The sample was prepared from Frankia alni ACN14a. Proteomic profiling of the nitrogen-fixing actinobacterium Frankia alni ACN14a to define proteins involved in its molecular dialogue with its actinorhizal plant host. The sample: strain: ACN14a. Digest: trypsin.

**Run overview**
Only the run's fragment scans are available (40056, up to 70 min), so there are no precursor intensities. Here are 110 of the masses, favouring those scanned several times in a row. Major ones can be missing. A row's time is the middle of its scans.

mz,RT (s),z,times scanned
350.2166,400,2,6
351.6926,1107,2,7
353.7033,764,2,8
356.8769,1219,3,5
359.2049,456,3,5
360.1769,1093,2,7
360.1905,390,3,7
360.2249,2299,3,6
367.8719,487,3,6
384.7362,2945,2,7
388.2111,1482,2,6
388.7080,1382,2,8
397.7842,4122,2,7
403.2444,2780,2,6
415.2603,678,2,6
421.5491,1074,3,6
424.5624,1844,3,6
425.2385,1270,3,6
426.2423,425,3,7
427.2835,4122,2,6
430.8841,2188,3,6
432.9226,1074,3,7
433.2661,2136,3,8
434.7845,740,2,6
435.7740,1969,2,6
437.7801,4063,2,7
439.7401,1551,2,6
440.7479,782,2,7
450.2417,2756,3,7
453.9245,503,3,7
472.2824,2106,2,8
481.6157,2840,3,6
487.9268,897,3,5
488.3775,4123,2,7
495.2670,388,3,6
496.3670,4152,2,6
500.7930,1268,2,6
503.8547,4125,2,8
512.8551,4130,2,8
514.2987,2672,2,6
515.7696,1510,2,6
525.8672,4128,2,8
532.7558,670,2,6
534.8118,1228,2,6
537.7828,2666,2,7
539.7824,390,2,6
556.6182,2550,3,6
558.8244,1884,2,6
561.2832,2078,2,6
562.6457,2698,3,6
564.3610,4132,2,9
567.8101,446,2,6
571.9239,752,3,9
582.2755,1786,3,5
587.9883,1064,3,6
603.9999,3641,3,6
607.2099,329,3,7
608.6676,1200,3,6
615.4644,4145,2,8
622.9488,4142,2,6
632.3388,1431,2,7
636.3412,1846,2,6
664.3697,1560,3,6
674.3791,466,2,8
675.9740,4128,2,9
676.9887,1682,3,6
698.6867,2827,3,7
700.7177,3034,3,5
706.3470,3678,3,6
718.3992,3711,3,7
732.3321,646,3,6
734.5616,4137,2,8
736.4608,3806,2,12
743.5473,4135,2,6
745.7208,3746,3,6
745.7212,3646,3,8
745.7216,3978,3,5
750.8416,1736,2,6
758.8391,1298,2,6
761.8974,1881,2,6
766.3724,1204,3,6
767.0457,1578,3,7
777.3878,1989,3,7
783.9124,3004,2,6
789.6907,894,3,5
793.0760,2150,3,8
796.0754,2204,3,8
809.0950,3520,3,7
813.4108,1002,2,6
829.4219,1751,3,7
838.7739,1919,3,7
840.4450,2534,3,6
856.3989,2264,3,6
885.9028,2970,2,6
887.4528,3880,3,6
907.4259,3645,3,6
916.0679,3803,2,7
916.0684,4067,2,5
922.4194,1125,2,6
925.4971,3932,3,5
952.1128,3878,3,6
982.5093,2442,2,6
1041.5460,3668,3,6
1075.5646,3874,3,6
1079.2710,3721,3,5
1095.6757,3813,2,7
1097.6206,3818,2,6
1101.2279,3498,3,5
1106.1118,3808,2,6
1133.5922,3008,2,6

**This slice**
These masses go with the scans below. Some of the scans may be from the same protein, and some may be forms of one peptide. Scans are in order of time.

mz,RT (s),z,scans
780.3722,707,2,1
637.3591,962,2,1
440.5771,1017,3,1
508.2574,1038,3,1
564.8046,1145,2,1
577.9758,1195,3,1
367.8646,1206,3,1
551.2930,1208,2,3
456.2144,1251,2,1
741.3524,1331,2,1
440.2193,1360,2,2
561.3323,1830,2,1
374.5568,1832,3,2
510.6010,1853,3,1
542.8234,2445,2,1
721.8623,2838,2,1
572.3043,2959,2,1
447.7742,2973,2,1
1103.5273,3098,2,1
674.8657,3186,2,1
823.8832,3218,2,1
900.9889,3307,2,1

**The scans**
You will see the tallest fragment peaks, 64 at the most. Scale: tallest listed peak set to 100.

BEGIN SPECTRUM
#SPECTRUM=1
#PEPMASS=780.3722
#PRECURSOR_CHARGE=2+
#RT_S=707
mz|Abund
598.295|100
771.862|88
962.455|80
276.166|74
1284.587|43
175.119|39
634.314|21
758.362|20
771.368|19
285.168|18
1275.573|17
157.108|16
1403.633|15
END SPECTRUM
Peak assignments:
157.108,y1-H2O
175.119,y1
276.166,y2
285.168,b2
598.295,b5
634.314,y6
771.368,p-H2O++
771.862,p-NH3++
962.455,y10
1275.573,y13
1284.587,b13
1403.633,y14
Best match: RQPTDAAGETAGETR (0.90)
Source protein: Phosphatidylglycerol--prolipoprotein diacylglyceryl transferase (lgt, Q0RFY2)

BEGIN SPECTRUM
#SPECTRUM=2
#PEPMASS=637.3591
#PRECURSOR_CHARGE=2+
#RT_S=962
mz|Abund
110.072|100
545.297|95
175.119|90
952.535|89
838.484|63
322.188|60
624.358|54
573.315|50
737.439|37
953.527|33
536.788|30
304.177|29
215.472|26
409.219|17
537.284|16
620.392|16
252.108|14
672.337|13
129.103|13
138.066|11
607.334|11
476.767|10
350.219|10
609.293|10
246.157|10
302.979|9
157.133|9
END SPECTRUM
Peak assignments:
110.072,imm H
157.133,a2
175.119,y1
246.157,y2
252.108,int(HN)
304.177,b3-H2O
322.188,b3
476.767,y9++
536.788,y10-NH3++
537.284,b5
545.297,y10++
607.334,y6-NH3
624.358,y6
737.439,y7
838.484,y8
952.535,y9
Best match: ALHNTLHAVAAR (0.99)
Source protein: DNA helicase (FRAAL5977, Q0RD71)

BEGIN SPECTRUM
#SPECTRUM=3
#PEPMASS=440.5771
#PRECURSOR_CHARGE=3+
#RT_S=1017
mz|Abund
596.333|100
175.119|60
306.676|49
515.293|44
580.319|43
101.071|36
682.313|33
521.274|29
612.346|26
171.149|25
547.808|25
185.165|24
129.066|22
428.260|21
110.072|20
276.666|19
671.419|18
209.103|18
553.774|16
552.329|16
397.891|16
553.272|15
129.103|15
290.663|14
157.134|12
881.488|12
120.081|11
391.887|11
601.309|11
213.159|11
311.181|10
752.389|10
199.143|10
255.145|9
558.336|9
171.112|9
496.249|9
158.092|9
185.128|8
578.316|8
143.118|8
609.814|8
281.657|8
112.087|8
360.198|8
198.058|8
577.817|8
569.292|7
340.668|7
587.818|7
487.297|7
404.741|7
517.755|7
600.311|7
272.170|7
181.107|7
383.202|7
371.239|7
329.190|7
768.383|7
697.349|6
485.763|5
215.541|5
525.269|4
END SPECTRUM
Peak assignments:
101.071,a2
112.087,imm R-NH3
129.066,b2
158.092,y1-NH3
175.119,y1
306.676,y6++
311.181,int(PGR)
371.239,y3
397.891,y12+++
428.260,y4
515.293,y5
547.808,y11++
580.319,int(PGRPTA)
587.818,y12-NH3++
596.333,y12++
612.346,y6
881.488,y9
Best match: GAPGRPTAPSGPVR (0.99)
Source protein: DNA helicase (FRAAL5977, Q0RD71)

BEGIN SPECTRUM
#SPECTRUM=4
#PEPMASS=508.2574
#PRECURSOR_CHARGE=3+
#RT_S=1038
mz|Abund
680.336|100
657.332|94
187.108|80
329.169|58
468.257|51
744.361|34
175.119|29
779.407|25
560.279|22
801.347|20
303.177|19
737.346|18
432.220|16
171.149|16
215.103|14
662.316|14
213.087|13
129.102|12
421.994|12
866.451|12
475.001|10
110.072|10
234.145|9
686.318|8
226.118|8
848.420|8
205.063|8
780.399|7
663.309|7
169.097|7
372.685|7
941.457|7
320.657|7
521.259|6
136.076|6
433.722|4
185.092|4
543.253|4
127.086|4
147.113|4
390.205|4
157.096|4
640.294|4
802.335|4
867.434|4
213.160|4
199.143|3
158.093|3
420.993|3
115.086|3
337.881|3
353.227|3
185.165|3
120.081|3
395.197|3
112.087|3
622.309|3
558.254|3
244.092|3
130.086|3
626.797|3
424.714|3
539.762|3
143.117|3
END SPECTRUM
Peak assignments:
112.087,imm R-NH3
157.096,int(SP-CO)
158.093,y1-NH3
169.097,int(VS-H2O)
175.119,y1
185.092,int(SP)
187.108,int(VS)
213.087,int(DP)
215.103,int(VD)
226.118,b4-NH3++
303.177,y2
320.657,y5-NH3++
329.169,y5++
353.227,b3
372.685,y6++
390.205,b7++
424.714,b8-H2O++
432.220,y3
433.722,b8++
468.257,b4
543.253,y4-NH3
560.279,y4
626.797,y11-NH3++
657.332,y5
663.309,b6-NH3
680.336,b6
744.361,y6
779.407,b7
848.420,b8-H2O
Best match: RPVDPDVSPQEQR (0.99)
Source protein: Phosphatidylglycerol--prolipoprotein diacylglyceryl transferase (lgt, Q0RFY2)

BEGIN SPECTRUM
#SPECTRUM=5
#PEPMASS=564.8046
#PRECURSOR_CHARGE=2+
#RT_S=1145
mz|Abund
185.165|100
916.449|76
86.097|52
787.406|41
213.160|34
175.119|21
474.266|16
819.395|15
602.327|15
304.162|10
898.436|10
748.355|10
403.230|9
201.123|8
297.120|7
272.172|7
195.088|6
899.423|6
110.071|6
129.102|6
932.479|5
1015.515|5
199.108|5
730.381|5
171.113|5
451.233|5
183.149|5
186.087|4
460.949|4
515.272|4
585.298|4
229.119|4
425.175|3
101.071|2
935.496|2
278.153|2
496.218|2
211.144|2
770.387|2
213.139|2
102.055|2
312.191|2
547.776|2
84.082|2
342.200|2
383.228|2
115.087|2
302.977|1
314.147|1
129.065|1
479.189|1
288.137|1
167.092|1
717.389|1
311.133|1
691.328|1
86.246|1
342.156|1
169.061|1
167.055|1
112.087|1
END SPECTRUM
Peak assignments:
86.097,imm L/I
101.071,imm Q
102.055,imm E
112.087,imm R-NH3
171.113,int(AV)
175.119,y1
185.165,a2
186.087,int(GQ)
201.123,int(VE-CO)
213.160,b2
229.119,int(VE)
304.162,y2
314.147,int(GQQ)
342.200,b3
403.230,y3
474.266,y4
585.298,y5-NH3
602.327,y5
730.381,y6
770.387,y7-NH3
787.406,y7
898.436,y8-H2O
899.423,y8-NH3
916.449,y8
1015.515,y9
Best match: LVEGQQAVER (0.99)
Source protein: DNA helicase (FRAAL5977, Q0RD71)
Another precursor seems to contribute: TPIAGTDAAASR (2+), giving b2 199.108, b3 312.191, b4 383.228, y8 748.355, y9 819.395, y10 932.479

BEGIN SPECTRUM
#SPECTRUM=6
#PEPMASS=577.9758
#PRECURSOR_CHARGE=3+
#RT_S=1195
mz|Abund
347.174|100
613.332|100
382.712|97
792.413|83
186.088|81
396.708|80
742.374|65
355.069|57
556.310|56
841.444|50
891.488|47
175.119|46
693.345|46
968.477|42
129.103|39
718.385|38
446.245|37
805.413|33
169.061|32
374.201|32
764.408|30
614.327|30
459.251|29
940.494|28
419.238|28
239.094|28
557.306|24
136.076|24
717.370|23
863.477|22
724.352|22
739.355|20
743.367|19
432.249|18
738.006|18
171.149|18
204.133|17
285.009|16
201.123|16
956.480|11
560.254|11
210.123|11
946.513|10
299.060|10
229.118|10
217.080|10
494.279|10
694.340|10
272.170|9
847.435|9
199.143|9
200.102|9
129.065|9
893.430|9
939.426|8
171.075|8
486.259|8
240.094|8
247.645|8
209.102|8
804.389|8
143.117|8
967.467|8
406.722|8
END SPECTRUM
Peak assignments:
129.103,y1-H2O
171.149,int(VV-CO)
199.143,int(VV)
201.123,int(VE-CO)
204.133,y2
229.118,int(VE)
347.174,b6++
396.708,b7++
446.245,b8++
459.251,y5
556.310,y6
613.332,y7
693.345,b6
724.352,y8-H2O
742.374,y8
792.413,b7
841.444,y9
891.488,b8
Best match: LRHDNGVVVEGPPGTGK (0.99)
Source protein: DNA helicase (FRAAL5977, Q0RD71)

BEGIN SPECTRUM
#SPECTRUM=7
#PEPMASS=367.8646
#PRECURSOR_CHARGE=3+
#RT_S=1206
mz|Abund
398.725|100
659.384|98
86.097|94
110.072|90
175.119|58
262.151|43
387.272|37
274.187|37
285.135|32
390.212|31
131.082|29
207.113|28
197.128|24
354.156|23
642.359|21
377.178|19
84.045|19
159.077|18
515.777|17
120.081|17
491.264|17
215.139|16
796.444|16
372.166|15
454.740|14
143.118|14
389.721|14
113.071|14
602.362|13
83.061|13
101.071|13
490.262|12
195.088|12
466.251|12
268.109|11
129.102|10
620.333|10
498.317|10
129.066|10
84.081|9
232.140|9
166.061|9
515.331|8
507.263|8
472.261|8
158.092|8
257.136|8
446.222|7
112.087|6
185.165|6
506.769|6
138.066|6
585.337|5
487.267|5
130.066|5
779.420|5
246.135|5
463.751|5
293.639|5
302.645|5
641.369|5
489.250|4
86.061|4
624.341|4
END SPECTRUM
Peak assignments:
84.045,imm Q-NH3
86.097,imm L/I
101.071,imm Q
110.072,imm H
112.087,imm R-NH3
120.081,imm F
131.082,a2
158.092,y1-NH3
159.077,b2
175.119,y1
195.088,int(HG)
274.187,y2
285.135,int(FH)
354.156,int(SFH-H2O)
372.166,int(SFH)
387.272,y3
389.721,y7-H2O++
390.212,y7-NH3++
398.725,y7++
463.751,y8-NH3++
472.261,y8++
506.769,y9-H2O++
507.263,y9-NH3++
515.331,y4
515.777,y9++
585.337,y5-NH3
602.362,y5
641.369,y6-H2O
642.359,y6-NH3
659.384,y6
779.420,y7-NH3
796.444,y7
Best match: ASFHGSQLVR (0.99)
Source protein: Pentapeptide repeat-containing protein (FRAAL2569, Q0RMN1)

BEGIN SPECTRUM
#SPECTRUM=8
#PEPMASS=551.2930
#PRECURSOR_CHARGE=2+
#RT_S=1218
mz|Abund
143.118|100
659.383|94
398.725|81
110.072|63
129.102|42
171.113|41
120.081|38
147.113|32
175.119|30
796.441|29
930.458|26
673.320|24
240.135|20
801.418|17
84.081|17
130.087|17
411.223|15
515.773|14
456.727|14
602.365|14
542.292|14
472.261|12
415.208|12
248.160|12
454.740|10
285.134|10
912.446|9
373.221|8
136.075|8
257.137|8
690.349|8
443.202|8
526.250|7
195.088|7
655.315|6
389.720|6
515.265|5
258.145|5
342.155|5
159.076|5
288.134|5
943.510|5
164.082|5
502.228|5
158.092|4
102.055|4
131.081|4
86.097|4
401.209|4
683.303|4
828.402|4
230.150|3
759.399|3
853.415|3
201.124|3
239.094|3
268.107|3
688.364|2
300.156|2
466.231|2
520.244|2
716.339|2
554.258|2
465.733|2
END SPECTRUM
The same neutral mass as scan 7, at another charge and at about the same time. Shared peaks include scan 7's b2, y1, y5, y6, y7, y7++, y8++ and y9++.
Peak assignments:
86.097,imm L/I
110.072,imm H
120.081,imm F
131.081,a2
158.092,y1-NH3
159.076,b2
175.119,y1
195.088,int(HG)
257.137,int(FH-CO)
285.134,int(FH)
288.134,b3-H2O
342.155,int(FHG)
389.720,y7-H2O++
398.725,y7++
415.208,a4
443.202,b4
472.261,y8++
515.773,y9++
542.292,p-H2O++
602.365,y5
659.383,y6
796.441,y7
828.402,b8
943.510,y8
Best match: ASFHGSQLVR (0.99)
Source protein: Pentapeptide repeat-containing protein (FRAAL2569, Q0RMN1)

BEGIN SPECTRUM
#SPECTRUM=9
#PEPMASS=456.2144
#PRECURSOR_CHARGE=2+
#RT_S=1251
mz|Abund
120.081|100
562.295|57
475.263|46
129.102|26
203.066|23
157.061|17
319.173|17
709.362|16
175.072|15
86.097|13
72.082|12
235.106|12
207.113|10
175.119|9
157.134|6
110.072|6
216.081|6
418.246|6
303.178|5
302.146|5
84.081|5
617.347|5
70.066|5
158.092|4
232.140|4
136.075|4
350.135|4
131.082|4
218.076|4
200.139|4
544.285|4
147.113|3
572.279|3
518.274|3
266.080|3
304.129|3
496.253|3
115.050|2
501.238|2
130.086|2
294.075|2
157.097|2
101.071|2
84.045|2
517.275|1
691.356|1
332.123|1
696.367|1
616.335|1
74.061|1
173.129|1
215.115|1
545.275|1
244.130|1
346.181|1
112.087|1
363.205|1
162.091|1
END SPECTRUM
Peak assignments:
72.082,imm V
112.087,imm R-NH3
120.081,imm F
129.102,int(GV-CO)
157.097,int(GV)
158.092,y1-NH3
175.072,a2
175.119,y1
203.066,b2
207.113,int(FS-CO)
215.115,y2-NH3
232.140,y2
235.106,int(FS)
244.130,int(SGV)
302.146,y3-NH3
319.173,y3
332.123,b3-H2O
346.181,y7-H2O++
350.135,b3
475.263,y5
544.285,y6-H2O
562.295,y6
691.356,y7-H2O
709.362,y7
Best match: SDFSGVSGR (0.99)
Source protein: Pentapeptide repeat-containing protein (FRAAL2569, Q0RMN1)

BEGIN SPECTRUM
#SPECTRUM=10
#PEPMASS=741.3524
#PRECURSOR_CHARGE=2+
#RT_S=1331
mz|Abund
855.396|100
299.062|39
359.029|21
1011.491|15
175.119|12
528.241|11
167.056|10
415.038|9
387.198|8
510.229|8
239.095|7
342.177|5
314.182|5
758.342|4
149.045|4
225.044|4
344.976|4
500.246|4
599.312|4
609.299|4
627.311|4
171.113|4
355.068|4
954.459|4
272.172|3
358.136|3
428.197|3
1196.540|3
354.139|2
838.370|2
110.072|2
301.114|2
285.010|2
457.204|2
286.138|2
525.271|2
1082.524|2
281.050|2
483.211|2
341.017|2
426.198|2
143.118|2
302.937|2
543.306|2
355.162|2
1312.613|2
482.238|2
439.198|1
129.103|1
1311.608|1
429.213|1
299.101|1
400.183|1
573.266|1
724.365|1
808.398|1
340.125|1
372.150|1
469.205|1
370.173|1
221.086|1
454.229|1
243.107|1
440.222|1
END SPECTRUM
Peak assignments:
143.118,a2
171.113,b2
175.119,y1
243.107,int(GGAG)
286.138,b3
301.114,int(ADGG)
355.162,int(AGEP)
370.173,y3-NH3
387.198,y3
400.183,b5
428.197,y9++
469.205,int(PGGAGE)
500.246,a7
510.229,b7-H2O
528.241,b7
573.266,y5
599.312,a8
609.299,b8-H2O
627.311,b8
724.365,b9
758.342,y8
838.370,y9-NH3
855.396,y9
954.459,y10
1011.491,y11
1082.524,y12
1311.608,y15
1312.613,y15 isotope
Best match: VADGGAGVPGGAGEPDR (0.99)
Source protein: DNA helicase (FRAAL5977, Q0RD71)

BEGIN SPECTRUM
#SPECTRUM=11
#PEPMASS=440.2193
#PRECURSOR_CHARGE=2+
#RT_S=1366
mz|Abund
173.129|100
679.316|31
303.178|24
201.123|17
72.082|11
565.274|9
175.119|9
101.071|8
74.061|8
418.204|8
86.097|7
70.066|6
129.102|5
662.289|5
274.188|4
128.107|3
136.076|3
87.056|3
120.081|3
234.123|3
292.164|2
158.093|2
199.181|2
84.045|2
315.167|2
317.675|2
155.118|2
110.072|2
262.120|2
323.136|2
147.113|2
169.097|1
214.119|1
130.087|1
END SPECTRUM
Peak assignments:
72.082,imm V
74.061,a1
87.056,imm N
120.081,imm F
158.093,y1-NH3
173.129,a2
175.119,y1
201.123,b2
214.119,int(VN)
234.123,int(NF-CO)
262.120,int(NF)
303.178,y3
315.167,b3
418.204,y4
565.274,y5
662.289,y6-NH3
679.316,y6
Best match: TVNFDGAR (0.99)
Source protein: Pentapeptide repeat-containing protein (FRAAL2569, Q0RMN1)

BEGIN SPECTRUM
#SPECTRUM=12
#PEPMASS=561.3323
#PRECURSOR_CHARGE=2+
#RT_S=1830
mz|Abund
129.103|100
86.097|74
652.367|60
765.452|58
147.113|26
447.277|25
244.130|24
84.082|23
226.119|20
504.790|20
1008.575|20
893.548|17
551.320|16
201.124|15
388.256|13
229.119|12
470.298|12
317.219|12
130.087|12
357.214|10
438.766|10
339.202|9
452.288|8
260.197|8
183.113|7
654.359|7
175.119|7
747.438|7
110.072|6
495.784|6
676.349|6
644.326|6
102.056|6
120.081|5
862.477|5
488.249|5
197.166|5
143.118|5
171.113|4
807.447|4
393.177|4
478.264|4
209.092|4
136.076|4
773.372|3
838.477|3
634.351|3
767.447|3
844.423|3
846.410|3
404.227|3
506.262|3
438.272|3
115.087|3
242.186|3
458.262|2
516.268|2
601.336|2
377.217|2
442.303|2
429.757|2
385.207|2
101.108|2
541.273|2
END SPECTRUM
Peak assignments:
84.082,imm K-NH3
86.097,imm L/I
101.108,imm K
129.103,y1-H2O
130.087,y1-NH3
136.076,imm Y
143.118,int(GL-CO)
147.113,y1
171.113,int(GL)
201.124,a2
229.119,b2
242.186,y2-H2O
244.130,int(DK)
260.197,y2
317.219,y3
339.202,b3-H2O
357.214,b3
388.256,y4
393.177,int(TYAG)
438.272,y8-H2O++
438.766,y8-NH3++
442.303,a4
447.277,y8++
452.288,b4-H2O
458.262,int(DKLT)
470.298,b4
495.784,y9-H2O++
504.790,y9++
551.320,y5
634.351,y6-H2O
652.367,y6
747.438,y7-H2O
765.452,y7
893.548,y8
1008.575,y9
Best match: IDKLTYAGLK (0.99)
Source protein: Pentapeptide repeat-containing protein (FRAAL2569, Q0RMN1)
Another precursor seems to contribute: TGRPEIIAAEGAFHGR (3+), giving y1 175.119, y4 516.268, b5 541.273, y6 644.326, b6 654.359, b7 767.447, y7 773.372, b8 838.477

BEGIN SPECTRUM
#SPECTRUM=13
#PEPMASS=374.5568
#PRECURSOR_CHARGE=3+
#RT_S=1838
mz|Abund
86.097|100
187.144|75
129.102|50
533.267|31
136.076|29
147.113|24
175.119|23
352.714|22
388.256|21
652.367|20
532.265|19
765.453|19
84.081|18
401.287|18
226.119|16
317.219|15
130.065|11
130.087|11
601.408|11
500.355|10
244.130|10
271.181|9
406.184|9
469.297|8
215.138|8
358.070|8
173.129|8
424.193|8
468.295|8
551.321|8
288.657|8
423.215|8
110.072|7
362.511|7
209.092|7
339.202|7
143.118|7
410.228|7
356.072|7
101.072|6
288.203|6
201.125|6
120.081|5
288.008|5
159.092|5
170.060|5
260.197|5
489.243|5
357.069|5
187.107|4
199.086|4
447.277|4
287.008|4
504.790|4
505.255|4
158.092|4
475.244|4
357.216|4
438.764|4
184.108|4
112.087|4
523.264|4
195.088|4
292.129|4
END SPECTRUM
The same neutral mass as scan 12, at another charge and at about the same time. Shared peaks include that scan's y2, y3, y4, y5, y6, y7, y8++ and y9++.
Peak assignments:
84.081,imm K-NH3
86.097,imm L/I
129.102,y1-H2O
130.087,y1-NH3
136.076,imm Y
147.113,y1
201.125,a2
260.197,y2
292.129,int(YAG)
317.219,y3
339.202,b3-H2O
357.216,b3
388.256,y4
438.764,y8-NH3++
447.277,y8++
504.790,y9++
551.321,y5
652.367,y6
765.453,y7
Best match: IDKLTYAGLK (0.99)
Source protein: Pentapeptide repeat-containing protein (FRAAL2569, Q0RMN1)

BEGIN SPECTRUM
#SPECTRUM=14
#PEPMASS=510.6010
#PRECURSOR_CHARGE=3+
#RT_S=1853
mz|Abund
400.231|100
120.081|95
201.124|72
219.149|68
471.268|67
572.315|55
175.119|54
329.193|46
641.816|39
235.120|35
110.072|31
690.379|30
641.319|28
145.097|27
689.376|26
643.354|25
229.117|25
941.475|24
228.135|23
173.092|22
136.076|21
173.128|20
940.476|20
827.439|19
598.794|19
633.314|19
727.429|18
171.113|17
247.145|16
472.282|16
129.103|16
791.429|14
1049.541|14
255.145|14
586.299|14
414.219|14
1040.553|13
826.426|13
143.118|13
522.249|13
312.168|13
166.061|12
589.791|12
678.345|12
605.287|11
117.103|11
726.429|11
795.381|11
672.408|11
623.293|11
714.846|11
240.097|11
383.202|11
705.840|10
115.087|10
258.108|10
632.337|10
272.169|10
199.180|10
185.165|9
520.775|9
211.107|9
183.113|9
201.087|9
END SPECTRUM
Peak assignments:
110.072,imm H
120.081,imm F
145.097,int(TA-CO)
173.092,int(TA)
175.119,y1
219.149,a2
235.120,int(PH)
247.145,b2
255.145,y2-NH3
272.169,y2
312.168,y3-NH3
329.193,y3
383.202,y4-NH3
400.231,y4
414.219,y9-H2O++
471.268,y5
572.315,y6
643.354,y7
678.345,b14++
827.439,y9-H2O
940.476,b9-H2O
941.475,b9-H2O isotope
1049.541,y11
Best match: FVPHGFTTATAAGPR (0.99)
Source protein: DNA helicase (FRAAL5977, Q0RD71)

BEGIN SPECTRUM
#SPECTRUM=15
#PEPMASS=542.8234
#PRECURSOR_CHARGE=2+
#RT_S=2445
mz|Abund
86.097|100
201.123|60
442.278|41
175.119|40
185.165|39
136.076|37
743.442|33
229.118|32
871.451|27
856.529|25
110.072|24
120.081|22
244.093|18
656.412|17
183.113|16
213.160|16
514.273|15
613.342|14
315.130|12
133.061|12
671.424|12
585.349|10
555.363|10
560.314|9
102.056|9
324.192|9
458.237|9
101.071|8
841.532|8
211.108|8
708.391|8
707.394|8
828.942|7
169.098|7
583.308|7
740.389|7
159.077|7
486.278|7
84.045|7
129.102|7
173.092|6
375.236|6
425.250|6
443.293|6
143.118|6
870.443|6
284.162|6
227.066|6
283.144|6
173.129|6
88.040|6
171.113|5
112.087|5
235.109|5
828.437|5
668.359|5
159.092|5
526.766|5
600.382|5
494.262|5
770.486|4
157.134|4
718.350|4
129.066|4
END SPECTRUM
Peak assignments:
84.045,imm E-H2O
86.097,imm L/I
102.056,a1
112.087,imm R-NH3
143.118,int(AV-CO)
169.098,int(PA)
171.113,int(AV)
175.119,y1
185.165,int(VL-CO)
201.123,a2
211.108,b2-H2O
213.160,int(VL)
229.118,b2
324.192,b3-H2O
425.250,y4-NH3
442.278,y4
555.363,y5
656.412,y6
743.442,y7
856.529,y8
Best match: EVLSTIPAVR (0.99)
Source protein: DNA helicase (FRAAL5977, Q0RD71)

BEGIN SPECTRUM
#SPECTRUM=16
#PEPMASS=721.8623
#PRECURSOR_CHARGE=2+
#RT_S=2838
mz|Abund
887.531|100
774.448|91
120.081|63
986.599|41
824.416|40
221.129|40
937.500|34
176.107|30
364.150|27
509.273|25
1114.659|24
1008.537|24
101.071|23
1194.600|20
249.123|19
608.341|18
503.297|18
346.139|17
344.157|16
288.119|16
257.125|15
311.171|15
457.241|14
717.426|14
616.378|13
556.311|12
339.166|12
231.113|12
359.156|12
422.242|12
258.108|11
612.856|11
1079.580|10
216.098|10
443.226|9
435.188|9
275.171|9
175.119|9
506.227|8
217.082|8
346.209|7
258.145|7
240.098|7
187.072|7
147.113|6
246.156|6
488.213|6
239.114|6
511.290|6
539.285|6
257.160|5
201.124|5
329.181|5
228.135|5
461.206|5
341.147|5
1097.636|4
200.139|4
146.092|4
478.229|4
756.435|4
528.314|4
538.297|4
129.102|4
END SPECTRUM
Peak assignments:
101.071,imm Q
120.081,imm F
129.102,y1-H2O
147.113,y1
221.129,a2
231.113,b2-H2O
249.123,b2
257.160,y2-H2O
258.108,int(DAA)
258.145,y2-NH3
275.171,y2
288.119,int(TDA)
346.139,b3-H2O
359.156,int(TDAA)
364.150,b3
422.242,y3
435.188,b4
478.229,a5
488.213,b5-H2O
506.227,b5
509.273,y4
608.341,y5
824.416,y7
937.500,y8
1008.537,y9
1079.580,y10
1194.600,y11
Best match: FTDAALTDVSFQK (0.99)
Source protein: Pentapeptide repeat-containing protein (FRAAL2569, Q0RMN1)

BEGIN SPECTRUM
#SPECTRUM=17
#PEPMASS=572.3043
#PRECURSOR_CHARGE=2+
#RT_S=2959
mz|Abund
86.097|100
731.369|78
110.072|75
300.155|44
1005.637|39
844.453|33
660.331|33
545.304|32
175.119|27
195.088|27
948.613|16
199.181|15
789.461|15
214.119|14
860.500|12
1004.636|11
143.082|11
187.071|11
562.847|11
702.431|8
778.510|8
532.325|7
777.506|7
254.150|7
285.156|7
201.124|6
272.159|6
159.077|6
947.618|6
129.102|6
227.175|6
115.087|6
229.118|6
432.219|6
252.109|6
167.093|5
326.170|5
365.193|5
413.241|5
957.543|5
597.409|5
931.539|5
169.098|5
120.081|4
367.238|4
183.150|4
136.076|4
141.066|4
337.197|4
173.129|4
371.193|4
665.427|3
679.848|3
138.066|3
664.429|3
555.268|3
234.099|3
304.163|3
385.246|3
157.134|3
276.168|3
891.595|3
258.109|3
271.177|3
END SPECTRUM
Peak assignments:
86.097,imm L/I
159.077,a2
175.119,y1
187.071,b2
199.181,int(LL-CO)
201.124,int(DL-CO)
227.175,int(LL)
229.118,int(DL)
258.109,int(QE)
272.159,a3
300.155,b3
304.163,y2
371.193,int(LQE)
385.246,a4
413.241,b4
432.219,y3
545.304,y4
660.331,y5
731.369,y6
844.453,y7
957.543,y8
Best match: ADLLADLQER (0.99)
Source protein: Pentapeptide repeat-containing protein (FRAAL2569, Q0RMN1)
Another precursor seems to contribute: AAAAASGLPLFR (2+), giving b2 143.082, b3 214.119, b4 285.156, y4 532.325, y6 702.431, y7 789.461, y8 860.500, y9 931.539

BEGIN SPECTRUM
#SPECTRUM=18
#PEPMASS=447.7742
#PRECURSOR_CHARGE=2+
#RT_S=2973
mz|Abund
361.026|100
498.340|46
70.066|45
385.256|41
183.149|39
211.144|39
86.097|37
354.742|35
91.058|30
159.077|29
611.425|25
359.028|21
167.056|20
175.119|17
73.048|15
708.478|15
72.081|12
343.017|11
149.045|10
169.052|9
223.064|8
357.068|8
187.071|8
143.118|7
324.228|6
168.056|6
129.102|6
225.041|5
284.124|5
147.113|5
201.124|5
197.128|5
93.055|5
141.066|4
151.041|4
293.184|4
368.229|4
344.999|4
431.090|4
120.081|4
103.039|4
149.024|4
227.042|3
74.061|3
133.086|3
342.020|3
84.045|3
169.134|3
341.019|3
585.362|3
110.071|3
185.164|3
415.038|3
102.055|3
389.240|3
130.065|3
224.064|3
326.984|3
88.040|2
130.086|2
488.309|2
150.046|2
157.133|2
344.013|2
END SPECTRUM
Peak assignments:
70.066,imm P
86.097,imm L/I
88.040,a1
159.077,a2
175.119,y1
187.071,b2
284.124,b3
324.228,int(PLL)
354.742,y6++
368.229,y3-NH3
385.256,y3
498.340,y4
611.425,y5
708.478,y6
Best match: DAPLLPLR (0.99)
Source protein: DNA helicase (FRAAL5977, Q0RD71)

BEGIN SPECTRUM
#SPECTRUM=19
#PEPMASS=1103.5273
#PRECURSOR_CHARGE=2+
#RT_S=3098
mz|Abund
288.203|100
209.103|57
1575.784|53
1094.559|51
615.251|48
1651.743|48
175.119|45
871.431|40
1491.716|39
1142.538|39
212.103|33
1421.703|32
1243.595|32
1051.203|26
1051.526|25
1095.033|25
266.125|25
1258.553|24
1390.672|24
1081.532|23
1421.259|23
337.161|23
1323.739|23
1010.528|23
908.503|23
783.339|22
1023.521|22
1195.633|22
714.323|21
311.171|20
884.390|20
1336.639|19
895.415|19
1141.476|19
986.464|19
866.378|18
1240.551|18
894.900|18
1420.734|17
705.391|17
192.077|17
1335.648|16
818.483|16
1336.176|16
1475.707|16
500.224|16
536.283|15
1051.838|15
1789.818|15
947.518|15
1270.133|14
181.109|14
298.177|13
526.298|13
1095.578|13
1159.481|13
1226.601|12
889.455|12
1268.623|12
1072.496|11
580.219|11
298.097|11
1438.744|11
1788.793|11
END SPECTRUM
Peak assignments:
175.119,y1
288.203,y2
298.177,b3-H2O
536.283,b5-H2O
714.323,b6
866.378,b15++
871.431,y7
894.900,y15++
986.464,y8
1142.538,y10
1243.595,y11
1390.672,y12
1491.716,y13
1651.743,y14
1788.793,y15
Best match: TTLTHC(+57.02)TFTGVDFSYADLR via the M+1 peak (0.90)
Source protein: Pentapeptide repeat-containing protein (FRAAL2569, Q0RMN1)

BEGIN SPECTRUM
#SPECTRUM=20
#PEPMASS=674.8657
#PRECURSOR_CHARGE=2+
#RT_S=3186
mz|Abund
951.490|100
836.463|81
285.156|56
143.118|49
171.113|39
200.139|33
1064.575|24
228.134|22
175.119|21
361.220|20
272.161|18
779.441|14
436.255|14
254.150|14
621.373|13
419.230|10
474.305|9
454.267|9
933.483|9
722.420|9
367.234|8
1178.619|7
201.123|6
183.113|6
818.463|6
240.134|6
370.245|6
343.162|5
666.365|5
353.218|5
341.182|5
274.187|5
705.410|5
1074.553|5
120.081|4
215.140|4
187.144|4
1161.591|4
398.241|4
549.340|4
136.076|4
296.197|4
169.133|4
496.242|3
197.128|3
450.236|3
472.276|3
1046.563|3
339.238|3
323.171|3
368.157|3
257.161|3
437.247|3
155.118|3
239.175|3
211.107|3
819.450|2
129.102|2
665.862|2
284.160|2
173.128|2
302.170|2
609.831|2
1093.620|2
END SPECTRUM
Peak assignments:
120.081,imm F
143.118,a2
171.113,b2
173.128,int(IS-CO)
175.119,y1
183.113,int(IS-H2O)
200.139,int(LN-CO)
201.123,int(IS)
228.134,int(LN)
257.161,a3
274.187,y2
285.156,b3
343.162,int(NLD)
361.220,y3
370.245,a4
398.241,b4
419.230,int(GTFI)
474.305,y4
496.242,b5-NH3
621.373,y5
665.862,p-H2O++
722.420,y6
779.441,y7
836.463,y8
933.483,y9-H2O
951.490,y9
1046.563,y10-H2O
1064.575,y10
1161.591,y11-NH3
1178.619,y11
Best match: GLNLDGGTFISVR (0.99)
Source protein: Pentapeptide repeat-containing protein (FRAAL2569, Q0RMN1)

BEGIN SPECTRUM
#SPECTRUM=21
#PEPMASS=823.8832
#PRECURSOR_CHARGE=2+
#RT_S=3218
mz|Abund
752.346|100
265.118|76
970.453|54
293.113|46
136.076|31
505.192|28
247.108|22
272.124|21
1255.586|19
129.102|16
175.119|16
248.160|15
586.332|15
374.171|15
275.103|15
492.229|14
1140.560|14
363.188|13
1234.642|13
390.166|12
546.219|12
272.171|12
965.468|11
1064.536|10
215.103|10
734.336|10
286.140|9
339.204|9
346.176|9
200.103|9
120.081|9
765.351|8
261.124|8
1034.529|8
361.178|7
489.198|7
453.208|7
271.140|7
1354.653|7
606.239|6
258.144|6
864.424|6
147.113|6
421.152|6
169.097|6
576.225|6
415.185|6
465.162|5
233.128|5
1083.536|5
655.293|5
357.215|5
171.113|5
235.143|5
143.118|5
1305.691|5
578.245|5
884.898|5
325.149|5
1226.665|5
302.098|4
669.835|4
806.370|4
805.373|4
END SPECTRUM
Peak assignments:
120.081,imm F
129.102,y1-H2O
136.076,imm Y
143.118,int(GI-CO)
147.113,y1
169.097,int(AP)
171.113,int(GI)
215.103,int(VD)
233.128,int(PY-CO)
248.160,y2
261.124,int(PY)
265.118,a2
272.124,int(VDG)
275.103,b2-H2O
286.140,int(DGI)
293.113,b2
363.188,y3
374.171,b3-H2O
390.166,int(PYE)
489.198,b4-H2O
492.229,y4
505.192,int(PYED)
546.219,b5-H2O
606.239,int(PYEDT)
655.293,y5
734.336,y6-H2O
752.346,y6
805.373,y7-H2O
806.370,b7-H2O
970.453,y8
1083.536,y9
1140.560,y10
1255.586,y11
1354.653,y12
Best match: EYVDGIFAPYEDTK (0.99)
Source protein: Pentapeptide repeat-containing protein (FRAAL2569, Q0RMN1)

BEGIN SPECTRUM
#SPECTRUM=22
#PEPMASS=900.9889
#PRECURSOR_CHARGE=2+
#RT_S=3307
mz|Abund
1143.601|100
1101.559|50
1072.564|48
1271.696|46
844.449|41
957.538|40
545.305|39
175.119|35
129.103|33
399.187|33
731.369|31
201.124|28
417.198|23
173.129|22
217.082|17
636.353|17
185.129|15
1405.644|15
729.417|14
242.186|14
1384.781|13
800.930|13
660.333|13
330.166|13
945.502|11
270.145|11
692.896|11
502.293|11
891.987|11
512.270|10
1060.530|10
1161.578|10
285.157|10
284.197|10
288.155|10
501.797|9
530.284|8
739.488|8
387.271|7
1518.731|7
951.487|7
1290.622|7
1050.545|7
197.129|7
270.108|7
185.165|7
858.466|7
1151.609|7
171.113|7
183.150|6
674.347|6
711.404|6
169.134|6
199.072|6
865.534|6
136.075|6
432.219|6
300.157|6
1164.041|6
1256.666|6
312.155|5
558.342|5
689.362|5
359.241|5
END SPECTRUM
Relative to scan 17, this peptide measures about 657.37 Da heavier. Recurring here: scan 17's y1, y3, y4, y5 and y6. Shifted by that mass: that scan's b2 to 844.449 (b8 here).
Peak assignments:
173.129,a2
175.119,y1
185.129,int(LA)
199.072,int(SE-H2O)
201.124,b2
217.082,int(SE)
242.186,int(LK)
270.145,b3-H2O
288.155,b3
300.157,int(ADL)
312.155,int(LSE-H2O)
330.166,int(LSE)
399.187,b4-H2O
417.198,b4
432.219,y3
512.270,b5-H2O
530.284,b5
545.305,y4
636.353,y11++
660.333,y5
692.896,y12++
711.404,b7-H2O
729.417,b7
731.369,y6
800.930,y14++
844.449,b8
891.987,p-H2O++
1072.564,y9
1143.601,y10
1256.666,b12
1271.696,y11
1384.781,y12
Best match: SLSELKADLLADLQER (0.99)
Source protein: Pentapeptide repeat-containing protein (FRAAL2569, Q0RMN1)

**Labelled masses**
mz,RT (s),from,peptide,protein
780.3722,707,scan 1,RQPTDAAGETAGETR,lgt
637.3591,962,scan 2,ALHNTLHAVAAR,DNA helicase (Q0RD71)
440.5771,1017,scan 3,GAPGRPTAPSGPVR,DNA helicase (Q0RD71)
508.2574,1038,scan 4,RPVDPDVSPQEQR,lgt
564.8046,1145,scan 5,LVEGQQAVER,DNA helicase (Q0RD71)
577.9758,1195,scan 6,LRHDNGVVVEGPPGTGK,DNA helicase (Q0RD71)
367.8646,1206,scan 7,ASFHGSQLVR,Pentapeptide repeat-containing protein (Q0RMN1)
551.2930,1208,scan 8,ASFHGSQLVR,Pentapeptide repeat-containing protein (Q0RMN1)
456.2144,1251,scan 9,SDFSGVSGR,Pentapeptide repeat-containing protein (Q0RMN1)
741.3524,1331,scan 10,VADGGAGVPGGAGEPDR,DNA helicase (Q0RD71)
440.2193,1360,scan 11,TVNFDGAR,Pentapeptide repeat-containing protein (Q0RMN1)
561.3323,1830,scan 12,IDKLTYAGLK,Pentapeptide repeat-containing protein (Q0RMN1)
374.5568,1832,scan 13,IDKLTYAGLK,Pentapeptide repeat-containing protein (Q0RMN1)
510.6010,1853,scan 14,FVPHGFTTATAAGPR,DNA helicase (Q0RD71)
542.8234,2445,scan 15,EVLSTIPAVR,DNA helicase (Q0RD71)
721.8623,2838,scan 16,FTDAALTDVSFQK,Pentapeptide repeat-containing protein (Q0RMN1)
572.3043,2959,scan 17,ADLLADLQER,Pentapeptide repeat-containing protein (Q0RMN1)
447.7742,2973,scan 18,DAPLLPLR,DNA helicase (Q0RD71)
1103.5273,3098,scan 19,TTLTHC(+57.02)TFTGVDFSYADLR via the M+1 peak,Pentapeptide repeat-containing protein (Q0RMN1)
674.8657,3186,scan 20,GLNLDGGTFISVR,Pentapeptide repeat-containing protein (Q0RMN1)
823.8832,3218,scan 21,EYVDGIFAPYEDTK,Pentapeptide repeat-containing protein (Q0RMN1)
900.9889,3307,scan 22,SLSELKADLLADLQER,Pentapeptide repeat-containing protein (Q0RMN1)

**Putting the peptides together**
- Scans 1 and 4: 2 peptides of Phosphatidylglycerol--prolipoprotein diacylglyceryl transferase (lgt, Q0RFY2). These scans cover residues 260-272 and 283-297 of its 377 residues.
- Scans 2, 3, 5, 6, 10, 14, 15 and 18: 8 peptides of DNA helicase (FRAAL5977, Q0RD71). These scans cover residues 169-180, 399-415, 772-788, 909-918, 1200-1209, 1319-1326, 1340-1354 and 1631-1644 of its 1691 residues.
- Scans 7, 8, 9, 11, 12, 13, 16, 17, 19, 20, 21 and 22: 10 peptides of Pentapeptide repeat-containing protein (FRAAL2569, Q0RMN1). These scans cover residues 7-36, 91-99, 151-160, 173-185, 191-222 and 256-273 of its 285 residues.